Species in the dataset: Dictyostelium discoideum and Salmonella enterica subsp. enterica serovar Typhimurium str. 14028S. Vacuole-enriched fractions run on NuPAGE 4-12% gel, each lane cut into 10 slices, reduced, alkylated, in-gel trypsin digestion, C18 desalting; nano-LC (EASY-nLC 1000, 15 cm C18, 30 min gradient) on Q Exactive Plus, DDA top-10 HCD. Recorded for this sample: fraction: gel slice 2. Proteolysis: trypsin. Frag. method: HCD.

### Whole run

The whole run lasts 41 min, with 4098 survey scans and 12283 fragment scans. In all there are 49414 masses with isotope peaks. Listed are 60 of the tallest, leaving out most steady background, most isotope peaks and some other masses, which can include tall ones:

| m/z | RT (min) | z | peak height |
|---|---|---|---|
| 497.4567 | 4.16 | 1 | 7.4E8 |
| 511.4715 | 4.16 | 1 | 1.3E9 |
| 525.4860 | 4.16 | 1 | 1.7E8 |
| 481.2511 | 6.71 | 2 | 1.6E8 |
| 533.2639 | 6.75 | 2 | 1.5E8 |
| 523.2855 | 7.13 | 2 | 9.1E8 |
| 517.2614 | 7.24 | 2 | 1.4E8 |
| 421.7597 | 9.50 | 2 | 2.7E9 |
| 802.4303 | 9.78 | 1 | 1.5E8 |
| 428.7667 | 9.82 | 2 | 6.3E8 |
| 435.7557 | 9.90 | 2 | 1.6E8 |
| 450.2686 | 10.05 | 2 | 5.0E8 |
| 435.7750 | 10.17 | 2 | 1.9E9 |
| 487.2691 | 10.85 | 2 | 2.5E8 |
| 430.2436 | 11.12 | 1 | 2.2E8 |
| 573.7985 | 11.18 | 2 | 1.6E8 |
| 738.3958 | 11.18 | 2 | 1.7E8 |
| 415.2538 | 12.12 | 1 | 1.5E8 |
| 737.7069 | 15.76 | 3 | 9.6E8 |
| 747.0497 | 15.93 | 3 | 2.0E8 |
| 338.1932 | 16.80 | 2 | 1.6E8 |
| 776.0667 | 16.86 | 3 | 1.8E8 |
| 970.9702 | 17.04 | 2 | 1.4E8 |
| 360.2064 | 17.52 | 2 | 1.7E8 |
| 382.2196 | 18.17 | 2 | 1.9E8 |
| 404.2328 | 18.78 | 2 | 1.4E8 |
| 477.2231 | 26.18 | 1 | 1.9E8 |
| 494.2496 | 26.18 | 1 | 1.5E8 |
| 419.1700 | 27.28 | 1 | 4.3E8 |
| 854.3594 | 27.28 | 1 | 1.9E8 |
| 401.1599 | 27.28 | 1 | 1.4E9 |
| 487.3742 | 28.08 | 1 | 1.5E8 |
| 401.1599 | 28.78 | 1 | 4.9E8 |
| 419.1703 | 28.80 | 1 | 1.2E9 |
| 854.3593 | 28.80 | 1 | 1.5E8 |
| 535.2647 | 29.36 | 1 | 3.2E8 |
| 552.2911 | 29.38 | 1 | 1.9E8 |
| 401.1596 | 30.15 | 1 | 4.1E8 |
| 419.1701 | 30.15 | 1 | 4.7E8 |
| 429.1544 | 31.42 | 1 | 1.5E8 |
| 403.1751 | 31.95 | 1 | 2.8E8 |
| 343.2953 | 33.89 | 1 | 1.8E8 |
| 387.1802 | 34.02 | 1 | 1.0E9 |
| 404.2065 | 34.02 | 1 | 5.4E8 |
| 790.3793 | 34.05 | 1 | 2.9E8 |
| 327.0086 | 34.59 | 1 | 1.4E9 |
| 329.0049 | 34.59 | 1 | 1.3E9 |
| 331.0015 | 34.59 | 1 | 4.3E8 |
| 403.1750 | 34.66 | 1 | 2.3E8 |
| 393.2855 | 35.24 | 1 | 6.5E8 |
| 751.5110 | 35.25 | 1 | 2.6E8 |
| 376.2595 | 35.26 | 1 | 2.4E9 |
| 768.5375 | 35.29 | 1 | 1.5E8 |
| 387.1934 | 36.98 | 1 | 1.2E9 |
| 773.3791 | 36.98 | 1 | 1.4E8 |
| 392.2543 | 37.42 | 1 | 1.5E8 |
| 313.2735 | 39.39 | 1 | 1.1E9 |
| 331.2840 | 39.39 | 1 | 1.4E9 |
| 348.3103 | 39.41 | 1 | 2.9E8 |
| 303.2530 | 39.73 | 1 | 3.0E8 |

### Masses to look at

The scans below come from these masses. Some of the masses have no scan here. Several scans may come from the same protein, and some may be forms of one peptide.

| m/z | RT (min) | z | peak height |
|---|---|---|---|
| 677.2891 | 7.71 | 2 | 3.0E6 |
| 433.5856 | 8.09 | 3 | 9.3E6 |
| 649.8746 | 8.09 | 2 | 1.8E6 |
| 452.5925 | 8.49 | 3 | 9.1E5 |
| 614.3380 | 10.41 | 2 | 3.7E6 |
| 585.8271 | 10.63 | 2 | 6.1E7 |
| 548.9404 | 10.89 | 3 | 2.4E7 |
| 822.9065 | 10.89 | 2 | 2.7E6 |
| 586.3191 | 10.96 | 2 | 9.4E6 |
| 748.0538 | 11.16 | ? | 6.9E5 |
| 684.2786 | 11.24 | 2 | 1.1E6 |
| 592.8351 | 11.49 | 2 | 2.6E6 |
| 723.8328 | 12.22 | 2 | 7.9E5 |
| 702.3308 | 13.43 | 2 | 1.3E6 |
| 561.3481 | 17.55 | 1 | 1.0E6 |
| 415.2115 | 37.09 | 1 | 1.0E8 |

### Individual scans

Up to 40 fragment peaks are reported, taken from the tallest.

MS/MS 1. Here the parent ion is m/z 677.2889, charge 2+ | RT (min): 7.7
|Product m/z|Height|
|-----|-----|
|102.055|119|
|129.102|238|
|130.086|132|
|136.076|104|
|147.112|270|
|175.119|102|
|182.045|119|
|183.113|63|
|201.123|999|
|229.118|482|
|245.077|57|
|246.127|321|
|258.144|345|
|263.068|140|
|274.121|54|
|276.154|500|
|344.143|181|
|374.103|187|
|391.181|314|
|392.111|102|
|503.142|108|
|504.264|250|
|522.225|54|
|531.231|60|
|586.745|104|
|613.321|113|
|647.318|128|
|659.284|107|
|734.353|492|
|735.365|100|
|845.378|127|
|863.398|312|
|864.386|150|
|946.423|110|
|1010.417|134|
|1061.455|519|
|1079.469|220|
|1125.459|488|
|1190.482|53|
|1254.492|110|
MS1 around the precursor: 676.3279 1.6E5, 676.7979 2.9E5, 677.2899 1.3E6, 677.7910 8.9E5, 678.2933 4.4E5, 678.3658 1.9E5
Annotation: 102.055 (imm. E); 129.102 (y1-H2O); 130.086 (y1-NH3); 147.112 (y1); 201.123 (a2); 229.118 (b2); 245.077 (internal ED); 258.144 (y2-H2O); 263.068 (internal DM(ox)); 276.154 (y2); 344.143 (b3); 374.103 (internal EDM(ox)-H2O); 391.181 (y3); 392.111 (internal EDM(ox)); 504.264 (y4); 647.318 (y5); 734.353 (y6); 845.378 (y7-H2O); 863.398 (y7); 1061.455 (y9-CH4SO); 1125.459 (y9); 1254.492 (y10)
Assignment: VEDM(ox)ESE(me)LDEK
Reliability: 0.90
Protein: Myosin-2 heavy chain (mhcA, P08799)

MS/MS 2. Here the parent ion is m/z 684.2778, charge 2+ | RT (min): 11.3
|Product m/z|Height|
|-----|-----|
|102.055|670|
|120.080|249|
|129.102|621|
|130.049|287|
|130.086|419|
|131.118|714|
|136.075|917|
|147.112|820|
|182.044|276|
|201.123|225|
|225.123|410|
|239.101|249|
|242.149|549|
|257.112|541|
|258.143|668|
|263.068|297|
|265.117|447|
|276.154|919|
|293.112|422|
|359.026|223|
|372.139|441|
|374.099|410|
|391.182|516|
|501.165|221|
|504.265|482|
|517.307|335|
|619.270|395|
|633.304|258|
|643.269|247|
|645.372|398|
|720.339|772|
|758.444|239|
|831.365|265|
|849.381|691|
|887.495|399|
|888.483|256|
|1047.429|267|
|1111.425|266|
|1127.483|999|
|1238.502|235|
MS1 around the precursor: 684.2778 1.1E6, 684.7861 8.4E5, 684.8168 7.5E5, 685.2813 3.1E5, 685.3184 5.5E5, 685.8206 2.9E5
Relative to scan 1, the neutral mass is about 13.98 Da heavier. Shared peaks include scan 1's y1, y2, y3 and y4.
Annotation: 102.055 (imm. E); 129.102 (y1-H2O); 130.086 (y1-NH3); 147.112 (y1); 239.101 (b2-H2O); 257.112 (b2); 258.143 (y2-H2O); 263.068 (internal DM(ox)); 276.154 (y2); 372.139 (b3); 391.182 (y3); 501.165 (b4-H2O); 504.265 (y4); 633.304 (y5); 720.339 (y6); 831.365 (y7-H2O); 849.381 (y7)
Assignment: (fo)-VEDM(ox)ESELDEK
Reliability: 0.85
Other possibilities: anything else, probability 0.15
Protein: Myosin-2 heavy chain (mhcA, P08799)

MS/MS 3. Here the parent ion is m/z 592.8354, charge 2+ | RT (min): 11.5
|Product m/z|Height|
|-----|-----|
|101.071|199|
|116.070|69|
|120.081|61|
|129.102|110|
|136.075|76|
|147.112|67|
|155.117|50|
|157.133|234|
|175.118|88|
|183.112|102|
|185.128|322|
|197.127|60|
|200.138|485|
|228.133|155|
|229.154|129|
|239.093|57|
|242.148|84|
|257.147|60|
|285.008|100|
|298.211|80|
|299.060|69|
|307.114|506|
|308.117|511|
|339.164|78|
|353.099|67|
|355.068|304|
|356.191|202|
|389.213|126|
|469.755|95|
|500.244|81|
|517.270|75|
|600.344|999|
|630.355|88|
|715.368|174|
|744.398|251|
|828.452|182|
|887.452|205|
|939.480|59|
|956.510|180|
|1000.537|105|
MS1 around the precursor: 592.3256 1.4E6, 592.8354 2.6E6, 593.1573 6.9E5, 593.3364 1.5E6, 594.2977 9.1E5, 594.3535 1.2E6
Annotation: 101.071 (imm. Q); 129.102 (y1-H2O); 147.112 (y1); 157.133 (a2); 185.128 (b2); 298.211 (b3); 356.191 (internal NLQ); 389.213 (y3); 500.244 (y4-NH3); 517.270 (y4); 630.355 (y5); 744.398 (y6); 887.452 (y7); 1000.537 (y8)
Assignment: LALE(me)NLQNQK
Reliability: 0.90
Protein: Myosin-2 heavy chain (mhcA, P08799)

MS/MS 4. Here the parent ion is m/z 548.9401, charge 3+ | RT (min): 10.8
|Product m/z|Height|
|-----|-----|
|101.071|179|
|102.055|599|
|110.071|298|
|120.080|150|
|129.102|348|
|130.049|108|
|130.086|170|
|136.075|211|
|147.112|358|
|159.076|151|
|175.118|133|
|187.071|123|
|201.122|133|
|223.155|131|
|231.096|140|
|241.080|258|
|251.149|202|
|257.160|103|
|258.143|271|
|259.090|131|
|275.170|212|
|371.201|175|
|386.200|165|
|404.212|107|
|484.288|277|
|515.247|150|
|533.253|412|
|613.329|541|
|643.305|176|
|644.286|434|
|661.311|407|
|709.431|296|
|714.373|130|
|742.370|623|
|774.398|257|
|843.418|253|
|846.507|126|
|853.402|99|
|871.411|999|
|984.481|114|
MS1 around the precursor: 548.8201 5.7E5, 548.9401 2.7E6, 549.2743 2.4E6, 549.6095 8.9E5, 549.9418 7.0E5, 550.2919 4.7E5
Annotation: 101.071 (imm. Q); 102.055 (imm. E); 120.080 (b2-NH3++); 129.102 (y1-H2O); 130.086 (y1-NH3); 147.112 (y1); 231.096 (internal EE-CO); 241.080 (internal EE-H2O); 257.160 (y2-H2O); 258.143 (y2-NH3); 259.090 (internal EE); 275.170 (y2); 371.201 (b3); 386.200 (y3-H2O); 404.212 (y3); 484.288 (b4); 515.247 (y4-H2O); 533.253 (y4); 613.329 (b5); 643.305 (y5-H2O); 644.286 (y5-NH3); 661.311 (y5); 714.373 (a6); 742.370 (b6); 774.398 (y6); 843.418 (a7); 853.402 (b7-H2O); 871.411 (b7)
Assignment: VRDLEEELQEEQK
Reliability: 0.99
Protein: Myosin-2 heavy chain (mhcA, P08799)

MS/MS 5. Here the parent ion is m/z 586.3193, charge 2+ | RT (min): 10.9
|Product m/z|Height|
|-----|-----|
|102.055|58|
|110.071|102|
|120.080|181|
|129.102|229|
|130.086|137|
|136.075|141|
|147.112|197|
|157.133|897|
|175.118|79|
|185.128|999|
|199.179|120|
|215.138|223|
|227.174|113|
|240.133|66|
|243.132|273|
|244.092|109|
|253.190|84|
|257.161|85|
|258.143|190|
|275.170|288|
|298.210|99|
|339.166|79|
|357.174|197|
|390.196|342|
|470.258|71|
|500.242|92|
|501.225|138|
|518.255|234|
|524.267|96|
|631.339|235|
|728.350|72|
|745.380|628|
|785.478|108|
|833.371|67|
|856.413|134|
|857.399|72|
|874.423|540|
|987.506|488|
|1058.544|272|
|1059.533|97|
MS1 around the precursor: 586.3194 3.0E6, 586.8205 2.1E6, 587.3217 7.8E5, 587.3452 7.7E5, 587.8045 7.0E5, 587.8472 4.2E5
Compared with scan 3, this peptide measures about 13.03 Da lighter. Recurring here: scan 3's b2, b3 and y1. Moved by the same mass: scan 3's y7 to 874.423, y8 to 987.506.
Annotation: 102.055 (imm. E); 129.102 (y1-H2O); 130.086 (y1-NH3); 147.112 (y1); 157.133 (a2); 185.128 (b2); 215.138 (internal LE-CO); 243.132 (internal LE); 244.092 (internal EN); 257.161 (y2-H2O); 258.143 (y2-NH3); 275.170 (y2); 298.210 (b3); 339.166 (internal LEN-H2O); 357.174 (internal LEN); 390.196 (y3); 470.258 (internal LENL); 500.242 (y4-H2O); 501.225 (y4-NH3); 518.255 (y4); 524.267 (b5-NH3); 631.339 (y5); 728.350 (y6-NH3); 745.380 (y6); 856.413 (y7-H2O); 857.399 (y7-NH3); 874.423 (y7); 987.506 (y8); 1058.544 (y9)
Assignment: LALENLQN(deam)QK
Reliability: 0.98
Protein: Myosin-2 heavy chain (mhcA, P08799)

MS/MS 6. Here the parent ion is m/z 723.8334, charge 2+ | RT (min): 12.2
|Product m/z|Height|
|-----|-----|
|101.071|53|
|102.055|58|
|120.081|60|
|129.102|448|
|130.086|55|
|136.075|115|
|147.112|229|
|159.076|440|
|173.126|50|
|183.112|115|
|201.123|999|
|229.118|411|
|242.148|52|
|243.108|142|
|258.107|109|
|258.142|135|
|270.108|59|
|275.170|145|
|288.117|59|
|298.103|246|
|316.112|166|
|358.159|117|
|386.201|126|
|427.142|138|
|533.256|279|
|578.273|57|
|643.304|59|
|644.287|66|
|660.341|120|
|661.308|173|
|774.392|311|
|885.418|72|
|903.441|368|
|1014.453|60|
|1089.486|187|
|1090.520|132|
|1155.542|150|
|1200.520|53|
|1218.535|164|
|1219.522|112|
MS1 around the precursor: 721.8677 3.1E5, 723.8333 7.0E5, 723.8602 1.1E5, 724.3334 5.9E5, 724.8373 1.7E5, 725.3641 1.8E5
Against scan 4, this peptide measures about 198.15 Da lighter. Recurring here: that scan's y1, y2, y4, y5 and y6.
Annotation: 101.071 (imm. Q); 102.055 (imm. E); 129.102 (y1-H2O); 130.086 (y1-NH3); 147.112 (y1); 201.123 (a2); 229.118 (b2); 242.148 (internal LQ); 258.107 (internal QE); 258.142 (y2-NH3); 275.170 (y2); 288.117 (internal EE(cam)-CO); 298.103 (internal EE(cam)-H2O); 316.112 (internal EE(cam)); 358.159 (b3); 386.201 (y3-H2O); 533.256 (y4); 643.304 (y5-H2O); 644.287 (y5-NH3); 661.308 (y5); 774.392 (y6); 885.418 (y7-H2O); 903.441 (y7); 1089.486 (y8); 1200.520 (y9-H2O); 1218.535 (y9)
Assignment: DLEE(cam)ELQEEQK
Reliability: 0.75
Other possibilities: anything else, probability 0.25
Protein: Myosin-2 heavy chain (mhcA, P08799), if the peptide is right

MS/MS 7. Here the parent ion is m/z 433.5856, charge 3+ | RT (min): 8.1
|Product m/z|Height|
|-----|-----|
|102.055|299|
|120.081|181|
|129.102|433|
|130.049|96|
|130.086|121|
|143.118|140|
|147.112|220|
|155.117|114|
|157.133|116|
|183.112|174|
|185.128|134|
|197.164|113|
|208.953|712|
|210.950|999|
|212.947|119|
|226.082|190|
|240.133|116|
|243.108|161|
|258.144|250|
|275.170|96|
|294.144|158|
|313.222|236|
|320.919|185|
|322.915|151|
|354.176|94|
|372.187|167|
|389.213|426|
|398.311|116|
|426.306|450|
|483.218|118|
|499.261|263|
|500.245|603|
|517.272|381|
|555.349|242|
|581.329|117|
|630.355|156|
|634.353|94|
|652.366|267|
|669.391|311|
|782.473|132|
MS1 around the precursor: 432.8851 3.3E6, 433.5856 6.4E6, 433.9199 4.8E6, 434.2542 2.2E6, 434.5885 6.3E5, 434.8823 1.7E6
Against scan 3, this peptide measures about 114.08 Da heavier. Recurring here: scan 3's y1, y3, y4 and y5.
Annotation: 102.055 (imm. E); 129.102 (y1-H2O); 130.086 (y1-NH3); 147.112 (y1); 157.133 (internal LA-CO); 185.128 (internal LA); 243.108 (internal QN); 258.144 (y2-NH3); 275.170 (y2); 313.222 (b3); 372.187 (y3-NH3); 389.213 (y3); 398.311 (a4); 426.306 (b4); 499.261 (y4-H2O); 500.245 (y4-NH3); 517.272 (y4); 555.349 (b5); 630.355 (y5); 652.366 (b6-NH3); 669.391 (b6); 782.473 (b7)
Assignment: KLALENLQNQK
Reliability: 0.99
Protein: Myosin-2 heavy chain (mhcA, P08799)

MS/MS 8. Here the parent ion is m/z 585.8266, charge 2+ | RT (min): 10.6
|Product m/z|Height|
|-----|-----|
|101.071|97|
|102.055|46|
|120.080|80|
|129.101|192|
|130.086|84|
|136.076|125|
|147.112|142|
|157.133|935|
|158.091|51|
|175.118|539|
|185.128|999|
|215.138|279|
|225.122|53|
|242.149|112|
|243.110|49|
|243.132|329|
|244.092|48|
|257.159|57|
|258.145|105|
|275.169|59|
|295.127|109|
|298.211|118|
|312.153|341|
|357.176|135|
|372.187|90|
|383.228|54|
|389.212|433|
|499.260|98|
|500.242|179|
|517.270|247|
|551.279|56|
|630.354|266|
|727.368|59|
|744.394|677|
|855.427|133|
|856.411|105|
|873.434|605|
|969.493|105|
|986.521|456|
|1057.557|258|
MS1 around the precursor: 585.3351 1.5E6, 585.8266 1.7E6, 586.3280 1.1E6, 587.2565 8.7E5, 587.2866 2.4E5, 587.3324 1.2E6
Compared with scan 5, the neutral mass is about 0.99 Da lighter. The peaks in common include scan 5's b2, b3, y1 and y2. Shifted by that mass: scan 5's y3 to 389.212, y4 to 517.270, y5 to 630.354, y6 to 744.394, y7 to 873.434.
Annotation: 101.071 (imm. Q); 102.055 (imm. E); 129.101 (y1-H2O); 130.086 (y1-NH3); 147.112 (y1); 157.133 (a2); 185.128 (b2); 215.138 (internal LE-CO); 225.122 (internal LE-H2O); 242.149 (internal LQ); 243.110 (internal QN); 243.132 (internal LE); 244.092 (internal EN); 257.159 (y2-H2O); 258.145 (y2-NH3); 275.169 (y2); 298.211 (b3); 357.176 (internal LEN); 372.187 (y3-NH3); 389.212 (y3); 499.260 (y4-H2O); 500.242 (y4-NH3); 517.270 (y4); 630.354 (y5); 727.368 (y6-NH3); 744.394 (y6); 855.427 (y7-H2O); 856.411 (y7-NH3); 873.434 (y7); 969.493 (y8-NH3); 986.521 (y8); 1057.557 (y9)
Assignment: LALENLQNQK
Reliability: 0.99
Protein: Myosin-2 heavy chain (mhcA, P08799)

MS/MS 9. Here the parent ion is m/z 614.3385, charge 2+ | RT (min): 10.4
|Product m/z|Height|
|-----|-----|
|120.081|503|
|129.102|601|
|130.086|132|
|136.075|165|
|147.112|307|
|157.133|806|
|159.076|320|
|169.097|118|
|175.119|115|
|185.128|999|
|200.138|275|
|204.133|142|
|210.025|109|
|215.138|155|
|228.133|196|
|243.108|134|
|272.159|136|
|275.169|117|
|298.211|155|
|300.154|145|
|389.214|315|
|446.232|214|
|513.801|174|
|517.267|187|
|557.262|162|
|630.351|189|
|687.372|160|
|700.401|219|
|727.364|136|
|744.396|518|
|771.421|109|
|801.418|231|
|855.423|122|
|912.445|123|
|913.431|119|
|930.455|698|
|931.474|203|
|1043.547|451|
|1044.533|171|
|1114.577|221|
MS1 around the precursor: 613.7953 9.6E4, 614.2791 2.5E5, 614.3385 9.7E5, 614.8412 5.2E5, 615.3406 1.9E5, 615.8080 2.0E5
Compared with scan 8, this peptide measures about 57.02 Da heavier. Recurring here: scan 8's b2, b3, y1, y2, y3, y4, y5 and y6. Shifted by that mass: that scan's y7 to 930.455, y8 to 1043.547, y9 to 1114.577.
Annotation: 129.102 (y1-H2O); 130.086 (y1-NH3); 147.112 (y1); 157.133 (a2); 185.128 (b2); 200.138 (internal NL-CO); 228.133 (internal NL); 243.108 (internal QN); 272.159 (internal LE(cam)-CO); 275.169 (y2); 298.211 (b3); 300.154 (internal LE(cam)); 389.214 (y3); 517.267 (y4); 630.351 (y5); 727.364 (y6-NH3); 744.396 (y6); 912.445 (y7-H2O); 913.431 (y7-NH3); 930.455 (y7); 1043.547 (y8); 1114.577 (y9)
Assignment: LALE(cam)NLQNQK
Reliability: 0.75
Other possibilities: anything else, probability 0.25
Protein: Myosin-2 heavy chain (mhcA, P08799), if the peptide is right

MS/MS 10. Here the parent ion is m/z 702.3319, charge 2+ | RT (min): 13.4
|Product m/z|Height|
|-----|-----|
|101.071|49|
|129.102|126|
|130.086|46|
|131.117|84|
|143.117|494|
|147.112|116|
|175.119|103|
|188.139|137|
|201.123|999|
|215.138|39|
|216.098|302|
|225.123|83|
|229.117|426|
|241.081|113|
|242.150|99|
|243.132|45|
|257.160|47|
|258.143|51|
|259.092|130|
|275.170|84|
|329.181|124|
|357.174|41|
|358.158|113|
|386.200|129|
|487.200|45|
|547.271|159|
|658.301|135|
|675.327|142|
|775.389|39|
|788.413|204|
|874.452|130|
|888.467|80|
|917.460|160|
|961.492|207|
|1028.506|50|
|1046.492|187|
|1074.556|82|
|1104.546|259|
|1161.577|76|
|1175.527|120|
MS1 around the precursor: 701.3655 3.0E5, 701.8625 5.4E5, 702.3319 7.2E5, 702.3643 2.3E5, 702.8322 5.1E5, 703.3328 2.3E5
Annotation: 101.071 (imm. Q); 129.102 (y1-H2O); 130.086 (y1-NH3); 147.112 (y1); 201.123 (a2); 215.138 (internal LE-CO); 225.123 (internal LE-H2O); 229.117 (b2); 241.081 (internal EE-H2O); 242.150 (internal LQ); 243.132 (internal LE); 257.160 (y2-H2O); 258.143 (y2-NH3); 259.092 (internal EE); 275.170 (y2); 358.158 (b3); 386.200 (y3-H2O); 487.200 (b4); 547.271 (y4); 658.301 (y5-NH3); 675.327 (y5); 788.413 (y6); 917.460 (y7); 1046.492 (y8); 1175.527 (y9)
Assignment: DLEEELQE(me)EQK
Reliability: 0.75
Other possibilities: DLEEELQEE(me)QK, probability 0.15
Protein: Myosin-2 heavy chain (mhcA, P08799)

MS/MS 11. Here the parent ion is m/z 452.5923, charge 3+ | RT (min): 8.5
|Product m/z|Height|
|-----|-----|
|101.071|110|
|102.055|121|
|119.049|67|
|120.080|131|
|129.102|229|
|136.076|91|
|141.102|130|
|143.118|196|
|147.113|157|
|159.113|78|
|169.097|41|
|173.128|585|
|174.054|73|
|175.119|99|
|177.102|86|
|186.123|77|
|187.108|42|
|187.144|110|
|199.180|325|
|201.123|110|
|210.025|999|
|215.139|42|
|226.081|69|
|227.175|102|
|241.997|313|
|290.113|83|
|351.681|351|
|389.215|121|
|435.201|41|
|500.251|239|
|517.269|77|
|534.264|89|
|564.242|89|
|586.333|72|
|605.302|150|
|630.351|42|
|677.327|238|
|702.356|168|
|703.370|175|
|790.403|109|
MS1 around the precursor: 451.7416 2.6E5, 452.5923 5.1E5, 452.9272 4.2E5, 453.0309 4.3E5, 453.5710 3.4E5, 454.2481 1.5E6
Annotation: 101.071 (imm. Q); 102.055 (imm. E); 129.102 (y1-H2O); 141.102 (b2-H2O++); 147.113 (y1); 186.123 (b1); 389.215 (y3); 500.251 (y4-NH3); 517.269 (y4); 630.351 (y5)
Assignment: (cam)-KLALENLQNQK
Reliability: 0.30
Other possibilities: K(cam)LALENLQNQK, probability 0.05; anything else, probability 0.65
Protein: Myosin-2 heavy chain (mhcA, P08799), if the peptide is right

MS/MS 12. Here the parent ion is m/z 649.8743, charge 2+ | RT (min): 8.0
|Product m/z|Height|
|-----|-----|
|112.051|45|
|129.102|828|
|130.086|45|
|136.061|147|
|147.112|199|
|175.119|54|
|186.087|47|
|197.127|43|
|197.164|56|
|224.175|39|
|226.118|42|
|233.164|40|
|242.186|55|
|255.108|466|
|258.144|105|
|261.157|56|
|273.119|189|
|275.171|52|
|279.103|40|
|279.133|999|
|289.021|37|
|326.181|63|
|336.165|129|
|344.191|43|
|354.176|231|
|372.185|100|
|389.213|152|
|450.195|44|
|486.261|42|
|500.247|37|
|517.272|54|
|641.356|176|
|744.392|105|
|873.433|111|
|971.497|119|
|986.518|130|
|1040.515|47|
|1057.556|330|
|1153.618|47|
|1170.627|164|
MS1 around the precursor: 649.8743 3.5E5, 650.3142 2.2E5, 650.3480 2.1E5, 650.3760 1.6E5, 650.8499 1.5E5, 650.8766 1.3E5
The same neutral mass as scan 7, in a different charge state and at about the same time. Recurring here: that scan's y1, y2, y3 and y4.
Annotation: 129.102 (y1-H2O); 130.086 (y1-NH3); 147.112 (y1); 224.175 (b2-H2O); 242.186 (b2); 258.144 (y2-NH3); 275.171 (y2); 372.185 (y3-NH3); 389.213 (y3); 500.247 (y4-NH3); 517.272 (y4); 641.356 (parent-NH3++); 744.392 (y6); 873.433 (y7); 986.518 (y8); 1040.515 (y9-NH3); 1057.556 (y9); 1153.618 (y10-NH3); 1170.627 (y10)
Assignment: KLALENLQNQK
Reliability: 0.99
Protein: Myosin-2 heavy chain (mhcA, P08799)

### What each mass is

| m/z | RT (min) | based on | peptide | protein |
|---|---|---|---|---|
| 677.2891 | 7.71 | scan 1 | VEDM(ox)ESE(me)LDEK | mhcA |
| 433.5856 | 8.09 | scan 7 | KLALENLQNQK | mhcA |
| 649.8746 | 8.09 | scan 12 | KLALENLQNQK | mhcA |
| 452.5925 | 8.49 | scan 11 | (cam)-KLALENLQNQK (only a guess) | mhcA, if the peptide is right |
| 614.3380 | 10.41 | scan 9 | LALE(cam)NLQNQK (uncertain) | mhcA, if the peptide is right |
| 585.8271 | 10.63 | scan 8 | LALENLQNQK | mhcA |
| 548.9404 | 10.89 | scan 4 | VRDLEEELQEEQK | mhcA |
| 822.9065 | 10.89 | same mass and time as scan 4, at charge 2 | VRDLEEELQEEQK | mhcA |
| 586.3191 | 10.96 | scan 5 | LALENLQN(deam)QK | mhcA |
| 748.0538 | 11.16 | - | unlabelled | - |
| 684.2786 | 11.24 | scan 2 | (fo)-VEDM(ox)ESELDEK | mhcA |
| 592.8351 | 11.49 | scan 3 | LALE(me)NLQNQK | mhcA |
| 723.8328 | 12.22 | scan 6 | DLEE(cam)ELQEEQK (uncertain) | mhcA, if the peptide is right |
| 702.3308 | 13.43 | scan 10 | DLEEELQE(me)EQK (site uncertain) | mhcA |
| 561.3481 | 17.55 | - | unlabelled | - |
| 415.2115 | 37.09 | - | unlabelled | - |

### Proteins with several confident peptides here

- Scans 1, 2, 3, 4, 5, 7, 8, 10 and 12: 5 peptides of Myosin-2 heavy chain (mhcA, P08799). These scans cover residues 900-921 and 928-940 of its 2116 residues. Scans 6, 9 and 11 may belong here too.